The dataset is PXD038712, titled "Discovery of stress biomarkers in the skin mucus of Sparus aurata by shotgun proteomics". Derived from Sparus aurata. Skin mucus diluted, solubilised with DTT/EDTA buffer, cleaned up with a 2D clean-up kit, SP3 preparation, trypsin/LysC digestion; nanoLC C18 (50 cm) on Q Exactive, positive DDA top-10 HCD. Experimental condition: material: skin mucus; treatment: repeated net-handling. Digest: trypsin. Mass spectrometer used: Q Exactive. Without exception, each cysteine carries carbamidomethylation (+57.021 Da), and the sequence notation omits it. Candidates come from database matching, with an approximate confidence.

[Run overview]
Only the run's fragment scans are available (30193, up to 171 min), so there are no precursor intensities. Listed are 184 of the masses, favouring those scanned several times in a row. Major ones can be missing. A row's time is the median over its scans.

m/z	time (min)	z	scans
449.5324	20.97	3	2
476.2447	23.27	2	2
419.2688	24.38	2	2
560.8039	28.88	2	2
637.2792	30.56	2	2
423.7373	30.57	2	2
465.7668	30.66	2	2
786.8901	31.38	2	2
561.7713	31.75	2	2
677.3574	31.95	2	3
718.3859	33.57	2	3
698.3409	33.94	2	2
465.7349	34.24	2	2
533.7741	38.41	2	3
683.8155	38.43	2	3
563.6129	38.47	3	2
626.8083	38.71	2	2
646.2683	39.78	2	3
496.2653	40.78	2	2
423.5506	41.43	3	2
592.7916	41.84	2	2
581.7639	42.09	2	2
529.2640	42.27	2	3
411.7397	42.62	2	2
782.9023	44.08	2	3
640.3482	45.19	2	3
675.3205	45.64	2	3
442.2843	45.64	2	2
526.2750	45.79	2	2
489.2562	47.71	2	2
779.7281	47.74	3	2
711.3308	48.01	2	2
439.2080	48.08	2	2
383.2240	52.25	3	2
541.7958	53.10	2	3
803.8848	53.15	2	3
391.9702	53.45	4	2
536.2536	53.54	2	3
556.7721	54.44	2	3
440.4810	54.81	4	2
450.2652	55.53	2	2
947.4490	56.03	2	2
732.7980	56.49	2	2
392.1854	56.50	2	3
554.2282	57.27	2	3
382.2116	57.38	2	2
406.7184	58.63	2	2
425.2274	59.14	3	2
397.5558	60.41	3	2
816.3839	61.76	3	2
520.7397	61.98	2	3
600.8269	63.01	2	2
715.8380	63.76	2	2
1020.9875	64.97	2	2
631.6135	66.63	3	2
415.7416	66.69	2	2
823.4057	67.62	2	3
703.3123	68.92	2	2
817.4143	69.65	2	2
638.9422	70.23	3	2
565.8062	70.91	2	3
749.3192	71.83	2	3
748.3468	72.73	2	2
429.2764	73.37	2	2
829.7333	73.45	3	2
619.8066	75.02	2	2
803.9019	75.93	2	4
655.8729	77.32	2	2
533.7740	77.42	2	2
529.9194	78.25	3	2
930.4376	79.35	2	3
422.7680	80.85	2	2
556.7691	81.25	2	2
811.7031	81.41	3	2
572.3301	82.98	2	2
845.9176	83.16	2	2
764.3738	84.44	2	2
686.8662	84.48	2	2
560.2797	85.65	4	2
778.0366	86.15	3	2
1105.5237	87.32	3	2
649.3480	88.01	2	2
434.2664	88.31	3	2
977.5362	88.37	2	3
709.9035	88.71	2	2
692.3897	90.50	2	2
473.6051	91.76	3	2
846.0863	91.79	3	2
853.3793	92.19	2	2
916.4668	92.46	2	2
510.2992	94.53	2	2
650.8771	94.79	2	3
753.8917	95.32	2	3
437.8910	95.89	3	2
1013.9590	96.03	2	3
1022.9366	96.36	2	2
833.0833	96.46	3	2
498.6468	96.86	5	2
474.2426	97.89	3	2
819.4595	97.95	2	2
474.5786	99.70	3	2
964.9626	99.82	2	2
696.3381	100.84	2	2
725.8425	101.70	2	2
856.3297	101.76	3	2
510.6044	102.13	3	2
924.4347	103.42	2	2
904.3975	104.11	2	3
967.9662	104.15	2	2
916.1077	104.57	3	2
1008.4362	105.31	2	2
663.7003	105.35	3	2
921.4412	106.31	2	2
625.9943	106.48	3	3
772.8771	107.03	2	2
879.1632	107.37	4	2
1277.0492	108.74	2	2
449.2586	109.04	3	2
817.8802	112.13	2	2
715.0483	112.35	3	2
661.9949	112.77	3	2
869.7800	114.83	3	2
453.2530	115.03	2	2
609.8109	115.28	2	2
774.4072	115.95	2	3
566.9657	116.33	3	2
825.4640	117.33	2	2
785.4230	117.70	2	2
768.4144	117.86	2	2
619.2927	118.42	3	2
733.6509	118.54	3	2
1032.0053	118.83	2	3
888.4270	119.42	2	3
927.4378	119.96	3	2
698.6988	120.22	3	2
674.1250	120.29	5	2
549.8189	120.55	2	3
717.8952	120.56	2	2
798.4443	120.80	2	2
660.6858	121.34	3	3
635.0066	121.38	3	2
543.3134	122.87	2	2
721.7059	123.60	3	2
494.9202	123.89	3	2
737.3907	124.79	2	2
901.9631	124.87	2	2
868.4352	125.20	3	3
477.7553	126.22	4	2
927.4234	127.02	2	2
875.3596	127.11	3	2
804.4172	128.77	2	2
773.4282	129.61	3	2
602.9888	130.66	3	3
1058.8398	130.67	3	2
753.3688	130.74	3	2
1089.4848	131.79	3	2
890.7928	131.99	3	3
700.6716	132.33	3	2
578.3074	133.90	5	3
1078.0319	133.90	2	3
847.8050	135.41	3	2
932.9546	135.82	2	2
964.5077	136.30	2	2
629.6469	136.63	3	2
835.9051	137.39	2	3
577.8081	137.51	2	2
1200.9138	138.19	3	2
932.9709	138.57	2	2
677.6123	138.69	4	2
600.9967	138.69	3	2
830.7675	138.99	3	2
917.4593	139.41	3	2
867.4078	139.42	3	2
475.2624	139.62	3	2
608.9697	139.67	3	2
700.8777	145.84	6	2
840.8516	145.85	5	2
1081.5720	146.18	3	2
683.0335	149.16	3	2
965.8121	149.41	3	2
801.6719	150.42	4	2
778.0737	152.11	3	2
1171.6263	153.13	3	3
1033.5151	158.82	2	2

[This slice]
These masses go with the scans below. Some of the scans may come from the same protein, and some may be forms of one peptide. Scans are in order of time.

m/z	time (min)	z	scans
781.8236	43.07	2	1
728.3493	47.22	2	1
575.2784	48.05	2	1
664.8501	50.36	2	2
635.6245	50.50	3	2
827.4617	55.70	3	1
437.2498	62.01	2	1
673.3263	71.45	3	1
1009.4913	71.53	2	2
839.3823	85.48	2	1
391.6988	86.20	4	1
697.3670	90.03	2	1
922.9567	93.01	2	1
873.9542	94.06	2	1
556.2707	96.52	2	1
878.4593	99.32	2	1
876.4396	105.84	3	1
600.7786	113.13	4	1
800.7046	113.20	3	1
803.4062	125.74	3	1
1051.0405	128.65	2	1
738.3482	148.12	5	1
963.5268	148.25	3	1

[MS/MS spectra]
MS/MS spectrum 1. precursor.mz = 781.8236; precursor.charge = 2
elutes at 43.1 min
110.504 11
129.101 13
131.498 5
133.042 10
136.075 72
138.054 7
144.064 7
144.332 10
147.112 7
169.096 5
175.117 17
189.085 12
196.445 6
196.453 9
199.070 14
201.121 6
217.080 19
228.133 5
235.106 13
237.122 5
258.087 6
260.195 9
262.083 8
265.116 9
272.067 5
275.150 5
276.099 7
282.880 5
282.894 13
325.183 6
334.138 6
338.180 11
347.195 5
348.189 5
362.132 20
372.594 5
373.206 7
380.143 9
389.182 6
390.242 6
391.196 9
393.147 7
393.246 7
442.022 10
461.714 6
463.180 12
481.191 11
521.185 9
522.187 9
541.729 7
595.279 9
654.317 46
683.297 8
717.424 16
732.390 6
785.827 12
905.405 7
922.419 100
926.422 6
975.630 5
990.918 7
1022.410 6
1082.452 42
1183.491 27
Best candidate: DTYTCPTEQEYR
Confidence in the match: secure, 99%
Close rivals: -
Annotation: y1 (175.117); y2 (338.180); y4 (595.279); y7 (922.419); y7^2 (461.714); y8 (1082.452); y8^2 (541.729); y9 (1183.491); b2 (217.080); b3 (380.143); b4 (481.191); b2-H2O (199.070); b3-H2O (362.132); b4-H2O (463.180); a2 (189.085); int(TY-CO) (237.122); int(CP) (258.087); int(TC) (262.083); int(TY) (265.116); imm. C(cam) (133.042); imm. Y (136.075)

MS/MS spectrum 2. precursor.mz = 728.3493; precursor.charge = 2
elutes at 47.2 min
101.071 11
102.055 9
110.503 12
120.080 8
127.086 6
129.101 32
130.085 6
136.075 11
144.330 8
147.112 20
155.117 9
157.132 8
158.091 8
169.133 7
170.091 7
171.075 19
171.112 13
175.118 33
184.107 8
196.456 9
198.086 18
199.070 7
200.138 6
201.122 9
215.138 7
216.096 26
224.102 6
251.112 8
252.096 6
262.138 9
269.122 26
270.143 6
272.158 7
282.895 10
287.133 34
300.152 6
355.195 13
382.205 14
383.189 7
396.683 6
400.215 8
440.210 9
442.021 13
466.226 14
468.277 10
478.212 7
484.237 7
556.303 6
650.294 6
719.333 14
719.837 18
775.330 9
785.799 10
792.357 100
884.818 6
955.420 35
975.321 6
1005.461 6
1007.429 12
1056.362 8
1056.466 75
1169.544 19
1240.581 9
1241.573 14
Best candidate: QSAITYPNNYER
Confidence in the match: secure, 99%
Close rivals: -
Annotation: y1 (175.118); y6 (792.357); y6^2 (396.683); y7 (955.420); y7^2 (478.212); y8 (1056.466); y9 (1169.544); y10 (1240.581); b2 (216.096); b3 (287.133); b4 (400.215); y1-NH3 (158.091); y6-NH3 (775.330); b2-H2O (198.086); b2-NH3 (199.070); b3-H2O (269.122); b4-H2O (382.205); b4-NH3 (383.189); b5-NH3 (484.237); a1 (101.071); parent-H2O^2 (719.333); int(IT) (215.138); int(SAI) (272.158); imm. E (102.055); imm. Y (136.075); parent-H2O^2 iso1 (719.837)

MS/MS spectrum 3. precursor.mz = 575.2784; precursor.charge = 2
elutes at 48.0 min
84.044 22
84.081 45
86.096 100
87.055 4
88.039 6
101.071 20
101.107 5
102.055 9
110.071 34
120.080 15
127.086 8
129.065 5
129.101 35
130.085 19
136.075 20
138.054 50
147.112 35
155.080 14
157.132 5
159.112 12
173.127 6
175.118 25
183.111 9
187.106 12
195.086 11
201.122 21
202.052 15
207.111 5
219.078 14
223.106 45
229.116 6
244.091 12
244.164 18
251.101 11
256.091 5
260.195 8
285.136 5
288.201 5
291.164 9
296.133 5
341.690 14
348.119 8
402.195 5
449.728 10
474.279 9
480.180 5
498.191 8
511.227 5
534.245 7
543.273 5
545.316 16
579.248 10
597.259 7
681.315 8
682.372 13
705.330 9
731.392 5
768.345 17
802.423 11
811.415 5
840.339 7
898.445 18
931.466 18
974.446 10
Best candidate: SYSEHAWIR at M+1
Confidence in the match: probable, 85%
Close rivals: AM[Oxidation]EAQDDLIK, outside chance, 10%
Annotation for the first candidate: y1 (175.118); y2 (288.201); y3 (474.279); y4 (545.316); y5 (682.372); y5^2 (341.690); y6 (811.415); y7 (898.445); y7^2 (449.728); b2 (251.101); a2 (223.106); imm. E-H2O (84.044); imm. L/I (86.096); imm. E (102.055); imm. H (110.071); imm. Y (136.075)
Apparently also in the isolation window: GHTDSVQDISFDQSGK/3 at m/z 574.26, with y1 (147.112); b2 (195.086); y3 (291.164); b3 (296.133); b5 (498.191); y5 (534.245); b6 (597.259); y6 (681.315); y7 (768.345); b8 (840.339)

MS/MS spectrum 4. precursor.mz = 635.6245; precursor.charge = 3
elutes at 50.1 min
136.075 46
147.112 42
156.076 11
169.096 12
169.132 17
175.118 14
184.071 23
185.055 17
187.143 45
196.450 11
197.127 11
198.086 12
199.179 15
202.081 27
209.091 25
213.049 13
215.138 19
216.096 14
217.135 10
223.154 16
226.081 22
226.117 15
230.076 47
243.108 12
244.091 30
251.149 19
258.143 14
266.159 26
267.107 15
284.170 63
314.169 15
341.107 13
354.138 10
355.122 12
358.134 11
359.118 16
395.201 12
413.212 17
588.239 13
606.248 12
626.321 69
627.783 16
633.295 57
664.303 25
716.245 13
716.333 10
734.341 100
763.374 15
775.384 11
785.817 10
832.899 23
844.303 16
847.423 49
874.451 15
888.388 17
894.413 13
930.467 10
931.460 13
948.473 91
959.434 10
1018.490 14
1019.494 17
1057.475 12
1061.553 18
Best candidate: NDENQDQITITGYEHK
Confidence in the match: secure, 99%
Close rivals: -
Annotation: y1 (147.112); y2 (284.170); y3 (413.212); y5 (633.295); y6 (734.341); y7 (847.423); y8 (948.473); y9 (1061.553); b2 (230.076); b3 (359.118); b6 (716.245); b7 (844.303); y2-H2O (266.159); y3-H2O (395.201); y6-H2O (716.333); y8-H2O (930.467); b2-NH3 (213.049); b3-H2O (341.107); a2 (202.081); int(IT-CO) (187.143); int(IT-H2O) (197.127); int(IT) (215.138); int(EN-CO) (216.096); int(EN-H2O) (226.081); int(NQ) (243.108); int(EN) (244.091); int(EH) (267.107); int(NQD) (358.134); imm. Y (136.075)

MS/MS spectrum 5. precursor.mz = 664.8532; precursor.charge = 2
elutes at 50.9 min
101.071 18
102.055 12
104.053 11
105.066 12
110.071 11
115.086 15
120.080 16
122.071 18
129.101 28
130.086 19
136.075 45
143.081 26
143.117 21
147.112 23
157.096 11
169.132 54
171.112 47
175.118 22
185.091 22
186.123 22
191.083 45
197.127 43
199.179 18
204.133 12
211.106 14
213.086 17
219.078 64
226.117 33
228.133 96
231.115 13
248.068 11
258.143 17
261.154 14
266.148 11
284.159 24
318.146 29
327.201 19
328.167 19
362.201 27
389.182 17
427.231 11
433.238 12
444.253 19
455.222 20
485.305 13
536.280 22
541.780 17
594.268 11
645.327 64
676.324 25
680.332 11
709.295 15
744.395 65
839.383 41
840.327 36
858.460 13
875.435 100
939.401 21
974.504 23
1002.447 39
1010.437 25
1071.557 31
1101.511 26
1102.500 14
Best candidate: VASPVMVSNPATR
Confidence in the match: secure, 99%
Close rivals: -
Annotation: y1 (175.118); y4 (444.253); y6 (645.327); y7 (744.395); y8 (875.435); y9 (974.504); y10 (1071.557); y10^2 (536.280); b2 (171.112); b3 (258.143); y4-NH3 (427.231); a2 (143.117); int(SPV-H2O) (266.148); int(SPV) (284.159); int(PVM) (328.167); imm. M (104.053)
Apparently also in the isolation window: SMVAVMDSDSTGK/2 at m/z 664.30, with y1 (147.112); y2 (204.133); b2 (219.078); b3 (318.146); b4 (389.182); y6 (594.268); y7 (709.295); y9 (939.401); y10 (1010.437)

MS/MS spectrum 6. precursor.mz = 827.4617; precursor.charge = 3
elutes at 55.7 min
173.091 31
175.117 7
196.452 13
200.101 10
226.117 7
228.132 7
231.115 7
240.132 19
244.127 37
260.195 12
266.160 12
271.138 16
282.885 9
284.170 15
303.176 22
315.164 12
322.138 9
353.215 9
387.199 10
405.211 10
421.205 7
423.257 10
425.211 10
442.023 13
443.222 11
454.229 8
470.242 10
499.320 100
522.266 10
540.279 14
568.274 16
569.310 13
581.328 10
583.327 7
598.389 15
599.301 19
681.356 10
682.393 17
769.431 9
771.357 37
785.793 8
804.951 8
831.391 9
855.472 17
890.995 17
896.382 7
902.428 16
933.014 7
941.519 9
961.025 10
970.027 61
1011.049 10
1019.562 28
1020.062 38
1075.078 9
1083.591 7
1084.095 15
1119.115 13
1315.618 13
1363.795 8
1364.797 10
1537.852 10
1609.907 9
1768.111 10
Best candidate: TAAAQVGTATASSPTTTRPIITVHK
Confidence in the match: probable, 90%
Close rivals: -
Annotation: y2 (284.170); y12 (1363.795); y14 (1537.852); y14^2 (769.431); y15^2 (804.951); y16^2 (855.472); y17^2 (890.995); y18^2 (941.519); y19^2 (970.027); y20^2 (1019.562); y21^2 (1083.591); y22^2 (1119.115); b2 (173.091); b3 (244.127); b4 (315.164); b5 (443.222); y2-H2O (266.160); y19-H2O^2 (961.025); y20-NH3^2 (1011.049); y21-NH3^2 (1075.078); b3-H2O (226.117); b5-H2O (425.211); int(AAQ) (271.138); y20^2 iso1 (1020.062); y21^2 iso1 (1084.095); y12 iso1 (1364.797)

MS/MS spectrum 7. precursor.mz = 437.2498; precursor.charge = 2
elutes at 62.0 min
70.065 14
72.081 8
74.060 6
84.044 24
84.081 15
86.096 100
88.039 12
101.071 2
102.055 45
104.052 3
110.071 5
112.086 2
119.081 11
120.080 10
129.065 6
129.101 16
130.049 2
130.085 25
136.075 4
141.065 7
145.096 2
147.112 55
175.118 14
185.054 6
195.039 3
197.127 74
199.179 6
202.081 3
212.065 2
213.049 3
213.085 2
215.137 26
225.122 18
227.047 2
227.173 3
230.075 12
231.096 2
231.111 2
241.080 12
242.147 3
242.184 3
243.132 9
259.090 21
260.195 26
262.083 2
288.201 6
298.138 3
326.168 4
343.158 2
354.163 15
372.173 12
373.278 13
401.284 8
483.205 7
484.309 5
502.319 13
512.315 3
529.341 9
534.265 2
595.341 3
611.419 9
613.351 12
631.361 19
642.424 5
Best candidate: ELEELIK
Confidence in the match: uncertain, 50%
Close rivals: EIEELLK, uncertain, 50%
Annotation for the first candidate: y1 (147.112); y2 (260.195); y3 (373.278); y4 (502.319); y5 (631.361); b2 (243.132); b3 (372.173); y1-H2O (129.101); y1-NH3 (130.085); y2-H2O (242.184); y4-H2O (484.309); y5-H2O (613.351); b2-H2O (225.122); b3-H2O (354.163); b4-H2O (483.205); a1 (102.055); a2 (215.137); int(LI-CO) (199.179); int(LI) (227.173); int(EE-CO) (231.096); int(EE-H2O) (241.080); int(EE) (259.090); imm. E-H2O (84.044); imm. K-NH3 (84.081); imm. L/I (86.096)

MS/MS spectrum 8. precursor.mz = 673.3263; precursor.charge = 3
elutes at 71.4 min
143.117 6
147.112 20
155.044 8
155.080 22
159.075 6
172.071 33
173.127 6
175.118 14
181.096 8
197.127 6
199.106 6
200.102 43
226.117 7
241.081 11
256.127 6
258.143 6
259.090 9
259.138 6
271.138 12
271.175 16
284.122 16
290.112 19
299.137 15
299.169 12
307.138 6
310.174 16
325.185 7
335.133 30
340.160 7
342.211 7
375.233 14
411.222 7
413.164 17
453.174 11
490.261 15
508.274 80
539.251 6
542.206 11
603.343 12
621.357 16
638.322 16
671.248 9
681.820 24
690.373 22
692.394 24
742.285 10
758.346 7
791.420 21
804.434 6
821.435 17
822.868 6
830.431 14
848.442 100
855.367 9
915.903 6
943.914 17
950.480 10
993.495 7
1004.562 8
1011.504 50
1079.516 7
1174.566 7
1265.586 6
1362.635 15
Best candidate: GAAVAGTGAPGEEEEALPTYK
Confidence in the match: secure, 99%
Close rivals: -
Annotation: y1 (147.112); y2 (310.174); y3 (411.222); y4 (508.274); y5 (621.357); y6 (692.394); y7 (821.435); y8 (950.480); y9 (1079.516); y11 (1265.586); y12 (1362.635); y12^2 (681.820); b3 (200.102); b4 (299.169); y4-H2O (490.261); y5-H2O (603.343); b9-H2O (638.322); a4 (271.175); int(GAP) (226.117); int(PGE) (284.122); int(PGEE) (413.164); int(PGEEE) (542.206); int(PGEEEE) (671.248)

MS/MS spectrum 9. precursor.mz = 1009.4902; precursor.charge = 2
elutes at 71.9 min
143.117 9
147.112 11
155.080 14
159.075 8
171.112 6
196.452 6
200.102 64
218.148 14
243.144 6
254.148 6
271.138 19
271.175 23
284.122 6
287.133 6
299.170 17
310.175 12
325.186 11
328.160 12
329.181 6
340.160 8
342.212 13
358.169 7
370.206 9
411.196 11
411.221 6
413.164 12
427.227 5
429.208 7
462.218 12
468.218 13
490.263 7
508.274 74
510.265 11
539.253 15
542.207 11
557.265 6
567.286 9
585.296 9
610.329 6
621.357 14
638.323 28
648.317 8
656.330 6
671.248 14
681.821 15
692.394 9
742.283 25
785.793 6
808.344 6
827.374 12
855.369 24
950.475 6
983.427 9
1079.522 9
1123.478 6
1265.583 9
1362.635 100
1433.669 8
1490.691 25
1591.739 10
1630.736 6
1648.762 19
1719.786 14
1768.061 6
Same neutral mass as scan 8, in a different charge state and at about the same time. The peaks in common include that scan's y4, y5, y6, y8, y9, y11, y12 and y12^2.
Best candidate: GAAVAGTGAPGEEEEALPTYK
Confidence in the match: secure, 99%
Close rivals: -
Annotation: y1 (147.112); y2 (310.175); y3 (411.221); y4 (508.274); y5 (621.357); y6 (692.394); y8 (950.475); y9 (1079.522); y11 (1265.583); y12 (1362.635); y12^2 (681.821); y13 (1433.669); y14 (1490.691); y15 (1591.739); y16 (1648.762); y17 (1719.786); b3 (200.102); b4 (299.170); b5 (370.206); b6 (427.227); b8 (585.296); b9 (656.330); y4-H2O (490.263); y16-H2O (1630.736); b7-H2O (510.265); b8-H2O (567.286); b9-H2O (638.323); a4 (271.175); a5 (342.212); int(AV-CO) (143.117); int(PG) (155.080); int(GT) (159.075); int(AV) (171.112); int(PGE) (284.122); int(AGTG) (287.133); int(VAGT) (329.181); int(PGEE) (413.164); int(PGEEE) (542.207); int(PGEEEE) (671.248)

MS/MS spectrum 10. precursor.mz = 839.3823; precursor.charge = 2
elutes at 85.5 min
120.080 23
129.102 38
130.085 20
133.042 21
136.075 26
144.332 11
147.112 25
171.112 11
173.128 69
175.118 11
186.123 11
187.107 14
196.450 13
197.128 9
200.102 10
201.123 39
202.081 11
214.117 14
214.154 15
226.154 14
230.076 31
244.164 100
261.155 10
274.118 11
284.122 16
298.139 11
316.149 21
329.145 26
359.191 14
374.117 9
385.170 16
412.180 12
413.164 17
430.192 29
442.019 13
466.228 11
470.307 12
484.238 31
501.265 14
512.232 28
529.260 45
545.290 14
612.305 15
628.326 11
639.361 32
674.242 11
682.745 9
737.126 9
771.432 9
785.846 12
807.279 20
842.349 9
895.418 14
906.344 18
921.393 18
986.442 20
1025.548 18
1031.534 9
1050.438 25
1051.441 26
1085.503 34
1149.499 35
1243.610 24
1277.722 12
Best candidate: SLDNVVEDNM[Oxidation]SVDPK
Confidence in the match: secure, 99%
Close rivals: -
Annotation: y1 (147.112); y2 (244.164); y3 (359.191); y5 (545.290); y8 (921.393); y9 (1050.438); y10 (1149.499); b2 (201.123); b3 (316.149); b4 (430.192); b5 (529.260); b6 (628.326); b9 (986.442); y1-H2O (129.102); y1-NH3 (130.085); y2-H2O (226.154); y10-CH4SO (1085.503); b3-H2O (298.139); b4-H2O (412.180); b4-NH3 (413.164); b5-NH3 (512.232); a2 (173.128); a5 (501.265); int(NV-CO) (186.123); int(SV) (187.107); int(DN-CO) (202.081); int(NV) (214.117); int(DN) (230.076); int(DNV) (329.145); y9 iso1 (1051.441)

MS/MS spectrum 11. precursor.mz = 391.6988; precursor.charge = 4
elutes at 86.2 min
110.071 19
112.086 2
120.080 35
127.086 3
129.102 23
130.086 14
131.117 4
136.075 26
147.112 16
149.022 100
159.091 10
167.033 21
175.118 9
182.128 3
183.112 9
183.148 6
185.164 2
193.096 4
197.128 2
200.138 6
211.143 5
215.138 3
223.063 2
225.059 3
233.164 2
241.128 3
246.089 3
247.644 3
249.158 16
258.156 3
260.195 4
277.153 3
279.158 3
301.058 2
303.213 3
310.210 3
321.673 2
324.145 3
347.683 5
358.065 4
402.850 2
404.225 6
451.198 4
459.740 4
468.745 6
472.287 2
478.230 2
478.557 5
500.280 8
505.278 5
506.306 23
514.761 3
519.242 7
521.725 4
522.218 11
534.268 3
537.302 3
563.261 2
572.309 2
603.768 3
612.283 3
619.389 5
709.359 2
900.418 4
Best candidate: IQVWHEEHGGMLK
Confidence in the match: secure, 99%
Close rivals: -
Annotation: y1 (147.112); y2 (260.195); y5 (505.278); y6^2 (321.673); y8 (900.418); y9^2 (519.242); y10^2 (612.283); y1-H2O (129.102); y1-NH3 (130.086); y10-NH3^2 (603.768); imm. H (110.071); imm. W (159.091)

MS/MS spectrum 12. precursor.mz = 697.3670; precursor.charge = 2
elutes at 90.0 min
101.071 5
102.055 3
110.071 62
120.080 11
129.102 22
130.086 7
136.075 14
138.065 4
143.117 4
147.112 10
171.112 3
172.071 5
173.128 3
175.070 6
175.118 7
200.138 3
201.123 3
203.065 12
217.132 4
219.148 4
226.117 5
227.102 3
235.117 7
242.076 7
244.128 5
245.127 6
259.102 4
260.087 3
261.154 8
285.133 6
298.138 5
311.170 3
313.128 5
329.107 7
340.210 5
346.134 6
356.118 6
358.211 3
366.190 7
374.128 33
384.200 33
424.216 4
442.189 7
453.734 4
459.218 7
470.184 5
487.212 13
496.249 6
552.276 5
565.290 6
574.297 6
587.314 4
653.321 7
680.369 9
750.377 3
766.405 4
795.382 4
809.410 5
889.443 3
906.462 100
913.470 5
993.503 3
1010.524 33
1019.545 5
Best candidate: VFHPFITGAYNK
Confidence in the match: secure, 99%
Close rivals: -
Annotation: y1 (147.112); y2 (261.154); y3 (424.216); y5 (552.276); y6 (653.321); y7 (766.405); y8 (913.470); y9 (1010.524); y10^2 (574.297); b3 (384.200); y1-H2O (129.102); y1-NH3 (130.086); y2-NH3 (244.128); y9-NH3 (993.503); y10-H2O^2 (565.290); b3-H2O (366.190); a2 (219.148); int(PFI) (358.211); int(PFITGA) (587.314); imm. H (110.071); imm. F (120.080); imm. Y (136.075)

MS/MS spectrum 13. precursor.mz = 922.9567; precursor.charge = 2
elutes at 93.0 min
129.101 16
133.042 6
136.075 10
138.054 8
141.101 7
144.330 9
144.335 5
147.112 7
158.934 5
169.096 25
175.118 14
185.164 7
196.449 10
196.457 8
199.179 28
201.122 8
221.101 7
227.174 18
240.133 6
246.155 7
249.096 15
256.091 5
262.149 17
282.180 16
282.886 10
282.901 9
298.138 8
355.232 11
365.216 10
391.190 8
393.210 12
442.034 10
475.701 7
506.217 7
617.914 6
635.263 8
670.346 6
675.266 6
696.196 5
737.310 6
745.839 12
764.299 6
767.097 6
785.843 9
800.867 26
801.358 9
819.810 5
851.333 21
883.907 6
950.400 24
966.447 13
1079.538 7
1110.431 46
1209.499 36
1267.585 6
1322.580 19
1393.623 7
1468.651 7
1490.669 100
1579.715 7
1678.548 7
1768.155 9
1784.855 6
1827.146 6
Best candidate: LLQPAIVCVSEEDESR
Confidence in the match: secure, 99%
Close rivals: -
Annotation: y1 (175.118); y2 (262.149); y3 (391.190); y4 (506.217); y5 (635.263); y6 (764.299); y7 (851.333); y8 (950.400); y8^2 (475.701); y9 (1110.431); y10 (1209.499); y11 (1322.580); y12 (1393.623); y13 (1490.669); y13^2 (745.839); b2 (227.174); b3 (355.232); y14-H2O^2 (800.867); y14-NH3^2 (801.358); a2 (199.179); int(PA-CO) (141.101); int(PA) (169.096); int(PAI) (282.180); imm. C(cam) (133.042)

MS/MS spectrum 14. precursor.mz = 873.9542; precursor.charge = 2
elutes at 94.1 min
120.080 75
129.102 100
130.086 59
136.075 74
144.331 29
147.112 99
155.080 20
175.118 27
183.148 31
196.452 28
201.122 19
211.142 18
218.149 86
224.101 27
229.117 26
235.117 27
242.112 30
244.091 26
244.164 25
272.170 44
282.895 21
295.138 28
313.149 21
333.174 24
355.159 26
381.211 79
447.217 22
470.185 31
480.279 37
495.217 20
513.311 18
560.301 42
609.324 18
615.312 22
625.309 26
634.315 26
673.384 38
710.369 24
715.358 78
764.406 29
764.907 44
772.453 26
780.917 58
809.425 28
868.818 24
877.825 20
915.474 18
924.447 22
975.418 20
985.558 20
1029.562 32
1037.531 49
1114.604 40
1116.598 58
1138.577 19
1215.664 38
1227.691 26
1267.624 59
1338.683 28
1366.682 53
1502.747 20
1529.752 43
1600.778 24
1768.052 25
Best candidate: GEPDRLGQALTEVYAK
Confidence in the match: secure, 99%
Close rivals: -
Annotation: y1 (147.112); y2 (218.149); y3 (381.211); y4 (480.279); y5 (609.324); y6 (710.369); y14^2 (780.917); b9 (924.447); b10 (1037.531); b11 (1138.577); b12 (1267.624); b12^2 (634.315); b13 (1366.682); b14 (1529.752); b15 (1600.778); y1-H2O (129.102); y1-NH3 (130.086); y2-NH3 (201.122); b12-H2O^2 (625.309); imm. Y (136.075)

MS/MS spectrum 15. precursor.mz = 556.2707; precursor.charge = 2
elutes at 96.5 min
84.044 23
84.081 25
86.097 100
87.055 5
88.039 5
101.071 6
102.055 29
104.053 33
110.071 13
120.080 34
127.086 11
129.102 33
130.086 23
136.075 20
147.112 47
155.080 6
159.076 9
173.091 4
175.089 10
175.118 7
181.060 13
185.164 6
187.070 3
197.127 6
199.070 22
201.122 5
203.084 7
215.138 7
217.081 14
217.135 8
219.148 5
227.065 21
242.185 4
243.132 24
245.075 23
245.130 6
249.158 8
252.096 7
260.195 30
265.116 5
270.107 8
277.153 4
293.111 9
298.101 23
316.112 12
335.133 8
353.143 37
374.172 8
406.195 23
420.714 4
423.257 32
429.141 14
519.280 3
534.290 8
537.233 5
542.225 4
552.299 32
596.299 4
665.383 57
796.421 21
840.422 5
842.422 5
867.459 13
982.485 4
Best candidate: EDAMLEYLK
Confidence in the match: secure, 99%
Close rivals: -
Annotation: y1 (147.112); y2 (260.195); y3 (423.257); y4 (552.299); y5 (665.383); y6 (796.421); y7 (867.459); y8 (982.485); b2 (245.075); b3 (316.112); y1-H2O (129.102); y1-NH3 (130.086); y2-H2O (242.185); y4-H2O (534.290); b2-H2O (227.065); b3-H2O (298.101); b4-H2O (429.141); b5-H2O (542.225); a1 (102.055); a2 (217.081); int(DA-CO) (159.076); int(AM-CO) (175.089); int(DA) (187.070); int(AM) (203.084); int(LE-CO) (215.138); int(ML-CO) (217.135); int(LE) (243.132); int(ML) (245.130); int(YL-CO) (249.158); int(EY-CO) (265.116); int(YL) (277.153); int(EY) (293.111); int(MLE) (374.172); int(LEY) (406.195); int(LEYL) (519.280); int(MLEY) (537.233); imm. E-H2O (84.044); imm. K-NH3 (84.081); imm. L/I (86.097); imm. D (88.039); imm. M (104.053); imm. Y (136.075)

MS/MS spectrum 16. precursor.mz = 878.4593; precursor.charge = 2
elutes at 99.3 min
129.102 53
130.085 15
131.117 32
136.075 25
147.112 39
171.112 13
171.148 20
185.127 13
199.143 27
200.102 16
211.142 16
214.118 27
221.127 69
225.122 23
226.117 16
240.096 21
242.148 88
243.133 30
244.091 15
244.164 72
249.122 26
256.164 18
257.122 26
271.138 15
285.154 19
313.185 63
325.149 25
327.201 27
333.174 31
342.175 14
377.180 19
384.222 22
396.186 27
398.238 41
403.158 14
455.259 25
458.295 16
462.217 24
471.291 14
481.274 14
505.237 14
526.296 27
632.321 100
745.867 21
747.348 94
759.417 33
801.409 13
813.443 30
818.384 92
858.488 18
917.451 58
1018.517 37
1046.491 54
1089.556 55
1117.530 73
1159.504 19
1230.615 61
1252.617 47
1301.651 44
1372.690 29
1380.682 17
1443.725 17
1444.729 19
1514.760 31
Best candidate: LQAAAALAEVAN[Deamidated]GIEGEK
Confidence in the match: secure, 99%
Close rivals: -
Annotation: y1 (147.112); y3 (333.174); y4 (462.217); y6 (632.321); y7 (747.348); y8 (818.384); y9 (917.451); y10 (1046.491); y11 (1117.530); y12 (1230.615); y13 (1301.651); y14 (1372.690); y15 (1443.725); y16 (1514.760); b2 (242.148); b3 (313.185); b4 (384.222); b5 (455.259); b6 (526.296); y1-H2O (129.102); y1-NH3 (130.085); b2-NH3 (225.122); int(VA) (171.112); int(AL) (185.127); int(QA) (200.102); int(AAA) (214.118); int(IE) (243.133); int(AN[Deamidated]G) (244.091); int(AAL) (256.164); int(QAA) (271.138); int(AAAA) (285.154); int(AAAL) (327.201); int(QAAA) (342.175); y15 iso1 (1444.729)

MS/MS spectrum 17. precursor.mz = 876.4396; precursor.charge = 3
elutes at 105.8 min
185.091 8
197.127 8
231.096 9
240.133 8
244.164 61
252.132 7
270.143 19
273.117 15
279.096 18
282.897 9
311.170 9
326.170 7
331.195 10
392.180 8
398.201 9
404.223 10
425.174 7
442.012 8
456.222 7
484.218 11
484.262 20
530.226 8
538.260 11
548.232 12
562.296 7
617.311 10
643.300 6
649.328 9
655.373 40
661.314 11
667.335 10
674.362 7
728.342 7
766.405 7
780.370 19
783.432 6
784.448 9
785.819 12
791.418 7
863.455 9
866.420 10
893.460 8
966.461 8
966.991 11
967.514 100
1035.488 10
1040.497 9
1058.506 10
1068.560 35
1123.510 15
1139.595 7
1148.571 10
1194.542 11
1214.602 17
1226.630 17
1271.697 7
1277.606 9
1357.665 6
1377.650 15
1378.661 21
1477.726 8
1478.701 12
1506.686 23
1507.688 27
Best candidate: YDIPATPAAASPVM[Oxidation]SATPSQPLNSPK
Confidence in the match: probable, 90%
Close rivals: -
Annotation: y2 (244.164); y3 (331.195); y6 (655.373); y7 (783.432); y9 (967.514); y9^2 (484.262); y10 (1068.560); y11 (1139.595); y12 (1226.630); b2 (279.096); b3 (392.180); b6 (661.314); b11 (1058.506); y7-NH3 (766.405); b6-H2O (643.300); b11-H2O (1040.497); int(SP) (185.091); int(PV) (197.127); int(PAA) (240.133); int(PAT-H2O) (252.132); int(PAT) (270.143); int(PAAA) (311.170); int(DIP) (326.170); int(PAAAS) (398.201)

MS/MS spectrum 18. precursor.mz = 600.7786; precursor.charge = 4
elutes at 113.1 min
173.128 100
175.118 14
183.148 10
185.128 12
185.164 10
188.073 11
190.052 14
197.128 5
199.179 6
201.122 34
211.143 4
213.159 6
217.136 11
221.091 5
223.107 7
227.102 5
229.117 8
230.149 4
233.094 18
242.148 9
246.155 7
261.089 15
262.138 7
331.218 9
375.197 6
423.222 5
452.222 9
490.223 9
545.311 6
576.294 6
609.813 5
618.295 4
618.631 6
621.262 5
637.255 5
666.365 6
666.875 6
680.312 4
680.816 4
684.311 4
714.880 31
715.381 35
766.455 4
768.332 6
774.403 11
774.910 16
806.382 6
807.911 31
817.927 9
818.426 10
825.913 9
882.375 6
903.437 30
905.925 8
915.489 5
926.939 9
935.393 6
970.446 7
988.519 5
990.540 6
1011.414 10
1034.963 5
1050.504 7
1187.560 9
Best candidate: SIMEECGGVHIHFPTEGSGIDK
Confidence in the match: secure, 99%
Close rivals: -
Annotation: y2 (262.138); y6 (576.294); y8 (806.382); y9 (903.437); y9^2 (452.222); y10 (1050.504); y11 (1187.560); y16^2 (825.913); y17^2 (905.925); y18^2 (970.446); y19^2 (1034.963); b2 (201.122); a2 (173.128)

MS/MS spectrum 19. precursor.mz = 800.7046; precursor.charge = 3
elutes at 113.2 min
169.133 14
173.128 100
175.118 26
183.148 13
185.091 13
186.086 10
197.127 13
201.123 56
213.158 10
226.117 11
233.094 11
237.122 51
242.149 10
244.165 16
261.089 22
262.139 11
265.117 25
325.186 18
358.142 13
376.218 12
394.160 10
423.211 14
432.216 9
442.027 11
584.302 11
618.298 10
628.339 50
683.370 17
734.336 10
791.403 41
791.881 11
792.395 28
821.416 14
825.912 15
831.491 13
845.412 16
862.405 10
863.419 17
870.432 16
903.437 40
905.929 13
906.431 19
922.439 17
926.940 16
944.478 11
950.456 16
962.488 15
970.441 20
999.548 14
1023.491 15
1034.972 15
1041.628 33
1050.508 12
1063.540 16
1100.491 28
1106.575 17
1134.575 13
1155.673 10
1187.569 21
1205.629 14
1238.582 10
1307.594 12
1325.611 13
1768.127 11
The same neutral mass as scan 18, in a different charge state and at about the same time. Recurring here: that scan's y2, y9, y10, y11, y16^2, y17^2, y18^2 and y19^2.
Best candidate: SIMEECGGVHIHFPTEGSGIDK
Confidence in the match: probable, 90%
Close rivals: -
Annotation: y2 (262.139); y9 (903.437); y10 (1050.508); y11 (1187.569); y16^2 (825.912); y17^2 (905.929); y18^2 (970.441); y19^2 (1034.972); y20^2 (1100.491); b2 (201.123); a2 (173.128); y17^2 iso1 (906.431)

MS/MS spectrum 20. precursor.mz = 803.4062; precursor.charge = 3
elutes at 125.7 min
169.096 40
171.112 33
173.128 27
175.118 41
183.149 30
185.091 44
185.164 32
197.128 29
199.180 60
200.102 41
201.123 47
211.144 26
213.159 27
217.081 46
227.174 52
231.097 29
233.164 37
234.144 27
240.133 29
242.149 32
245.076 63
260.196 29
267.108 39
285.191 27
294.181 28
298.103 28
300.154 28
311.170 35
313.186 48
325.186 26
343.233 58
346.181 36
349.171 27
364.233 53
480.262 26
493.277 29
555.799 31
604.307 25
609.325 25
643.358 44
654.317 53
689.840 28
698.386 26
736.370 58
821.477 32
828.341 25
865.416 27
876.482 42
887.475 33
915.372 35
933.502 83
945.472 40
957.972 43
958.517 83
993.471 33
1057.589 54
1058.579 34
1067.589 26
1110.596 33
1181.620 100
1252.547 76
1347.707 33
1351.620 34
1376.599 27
Best candidate: IREMIPFAVVGSDQEYQVNGR
Confidence in the match: secure, 99%
Close rivals: -
Annotation: y1 (175.118); y3 (346.181); y6 (736.370); y7 (865.416); y8 (993.471); y11 (1252.547); y12 (1351.620); b5 (643.358); b7 (887.475); b8 (958.517); b9 (1057.589)
Apparently also in the isolation window: AGALLGMSTSYIVPVK/2 at m/z 803.95, with b3 (200.102); b4 (313.186); y3 (343.233); y11 (1181.620)

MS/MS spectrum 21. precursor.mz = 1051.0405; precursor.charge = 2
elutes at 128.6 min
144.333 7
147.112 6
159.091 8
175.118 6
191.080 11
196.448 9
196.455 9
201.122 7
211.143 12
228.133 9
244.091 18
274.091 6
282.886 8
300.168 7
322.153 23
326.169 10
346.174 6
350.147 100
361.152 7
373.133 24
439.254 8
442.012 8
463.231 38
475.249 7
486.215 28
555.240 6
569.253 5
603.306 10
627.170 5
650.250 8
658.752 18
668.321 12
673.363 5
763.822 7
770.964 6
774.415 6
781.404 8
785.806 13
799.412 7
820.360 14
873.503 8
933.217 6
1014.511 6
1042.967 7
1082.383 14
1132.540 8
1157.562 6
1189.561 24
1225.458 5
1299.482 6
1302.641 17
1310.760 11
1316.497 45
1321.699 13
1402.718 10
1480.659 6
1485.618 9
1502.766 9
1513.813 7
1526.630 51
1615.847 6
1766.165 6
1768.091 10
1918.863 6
Best candidate: DQELITVIGTEEAVQEAQK
Confidence in the match: secure, 99%
Close rivals: -
Annotation: y1 (147.112); y4 (475.249); y5 (603.306); y10 (1132.540); y11 (1189.561); y12 (1302.641); y14 (1502.766); y15 (1615.847); b2 (244.091); b3 (373.133); b4 (486.215); b7 (799.412); b7-H2O (781.404)

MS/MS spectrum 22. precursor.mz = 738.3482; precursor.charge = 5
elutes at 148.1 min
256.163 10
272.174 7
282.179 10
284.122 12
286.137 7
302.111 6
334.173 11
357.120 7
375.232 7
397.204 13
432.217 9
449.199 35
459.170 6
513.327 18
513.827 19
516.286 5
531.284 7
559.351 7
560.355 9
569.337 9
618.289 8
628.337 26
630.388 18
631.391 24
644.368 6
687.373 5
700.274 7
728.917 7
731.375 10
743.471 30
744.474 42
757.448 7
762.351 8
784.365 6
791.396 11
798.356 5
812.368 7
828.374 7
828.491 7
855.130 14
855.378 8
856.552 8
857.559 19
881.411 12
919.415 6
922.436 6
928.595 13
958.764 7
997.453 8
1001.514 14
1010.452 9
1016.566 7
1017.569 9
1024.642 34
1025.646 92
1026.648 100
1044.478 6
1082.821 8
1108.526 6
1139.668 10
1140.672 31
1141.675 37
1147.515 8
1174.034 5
Best candidate: AALWDSGLDYLHGTGHGVGCFLNVHEGPCGISYK
Confidence in the match: probable, 90%
Close rivals: -
Annotation: y3 (397.204); y8 (881.411); y9 (1010.452); y10 (1147.515); y16^2 (919.415); y18^2 (997.453); y23^3 (828.374); y26^3 (958.764); y29^3 (1044.478); y30^3 (1082.821); b3 (256.163)
Apparently also in the isolation window: YGIDPAIIAAIISR/2 at m/z 736.93, with b3 (334.173); y3 (375.232); b4 (449.199); y5 (559.351); y6 (630.388); y7 (743.471); y8 (856.552); y10 (1024.642); y11 (1139.668)

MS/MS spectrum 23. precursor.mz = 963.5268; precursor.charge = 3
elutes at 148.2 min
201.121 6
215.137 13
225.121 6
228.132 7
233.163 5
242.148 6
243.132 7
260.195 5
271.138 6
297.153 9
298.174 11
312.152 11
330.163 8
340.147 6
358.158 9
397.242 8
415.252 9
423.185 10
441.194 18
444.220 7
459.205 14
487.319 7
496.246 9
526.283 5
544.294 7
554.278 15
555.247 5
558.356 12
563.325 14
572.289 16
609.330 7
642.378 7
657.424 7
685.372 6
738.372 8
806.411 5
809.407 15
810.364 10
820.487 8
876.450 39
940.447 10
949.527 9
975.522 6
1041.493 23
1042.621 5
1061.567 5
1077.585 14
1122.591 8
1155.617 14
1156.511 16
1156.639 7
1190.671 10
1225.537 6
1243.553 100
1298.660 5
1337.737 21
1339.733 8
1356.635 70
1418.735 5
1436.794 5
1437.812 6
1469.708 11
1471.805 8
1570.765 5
Best candidate: not identified

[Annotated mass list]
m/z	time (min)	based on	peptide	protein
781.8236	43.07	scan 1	DTYTCPTEQEYR	GGPS1
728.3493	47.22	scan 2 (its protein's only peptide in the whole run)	QSAITYPNNYER	Metalloendopeptidase (A0A671WM22) (rests on one peptide)
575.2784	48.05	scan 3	SYSEHAWIR at M+1	Galactose-specific lectin nattectin-like (A0A671U3V0)
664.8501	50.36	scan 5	VASPVMVSNPATR	hcfc1a
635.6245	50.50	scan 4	NDENQDQITITGYEHK	HDLBP
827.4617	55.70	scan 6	TAAAQVGTATASSPTTTRPIITVHK	hcfc1a
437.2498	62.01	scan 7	ELEELIK (I or L uncertain)	HDLBP
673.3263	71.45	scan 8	GAAVAGTGAPGEEEEALPTYK	HDLBP
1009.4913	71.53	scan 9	GAAVAGTGAPGEEEEALPTYK	HDLBP
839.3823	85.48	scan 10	SLDNVVEDNM[Oxidation]SVDPK	HDLBP
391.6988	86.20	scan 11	IQVWHEEHGGMLK	EZR
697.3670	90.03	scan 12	VFHPFITGAYNK	HDLBP
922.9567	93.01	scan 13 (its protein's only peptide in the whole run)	LLQPAIVCVSEEDESR	MAP3K6 (rests on one peptide)
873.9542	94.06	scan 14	GEPDRLGQALTEVYAK	HDLBP
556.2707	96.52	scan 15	EDAMLEYLK	EZR
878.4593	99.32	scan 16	LQAAAALAEVAN[Deamidated]GIEGEK	hcfc1a
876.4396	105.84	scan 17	YDIPATPAAASPVM[Oxidation]SATPSQPLNSPK	hcfc1a
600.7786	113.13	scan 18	SIMEECGGVHIHFPTEGSGIDK	HDLBP
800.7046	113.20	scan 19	SIMEECGGVHIHFPTEGSGIDK	HDLBP
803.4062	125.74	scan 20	IREMIPFAVVGSDQEYQVNGR	SEPTIN9
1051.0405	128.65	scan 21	DQELITVIGTEEAVQEAQK	HDLBP
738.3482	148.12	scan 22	AALWDSGLDYLHGTGHGVGCFLNVHEGPCGISYK	XPNPEP1
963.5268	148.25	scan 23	no label	-

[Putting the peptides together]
- Scans 4, 7, 8, 9, 10, 12, 14, 18, 19 and 21: 8 peptides of Vigilin (HDLBP, A0A671VJ82). These scans cover residues 25-45, 236-247, 349-364, 682-703, 774-814 and 1095-1110 of its 1274 residues.
- Scans 5, 6, 16 and 17: 4 peptides of Host cell factor 1 (hcfc1a, A0A671W5X0). These scans cover residues 401-426, 549-561, 565-589 and 1455-1472 of its 1711 residues.
- Scans 11 and 15: 2 peptides of Ezrin b (EZR, A0A671VIE1). These scans cover residues 245-266 of its 658 residues.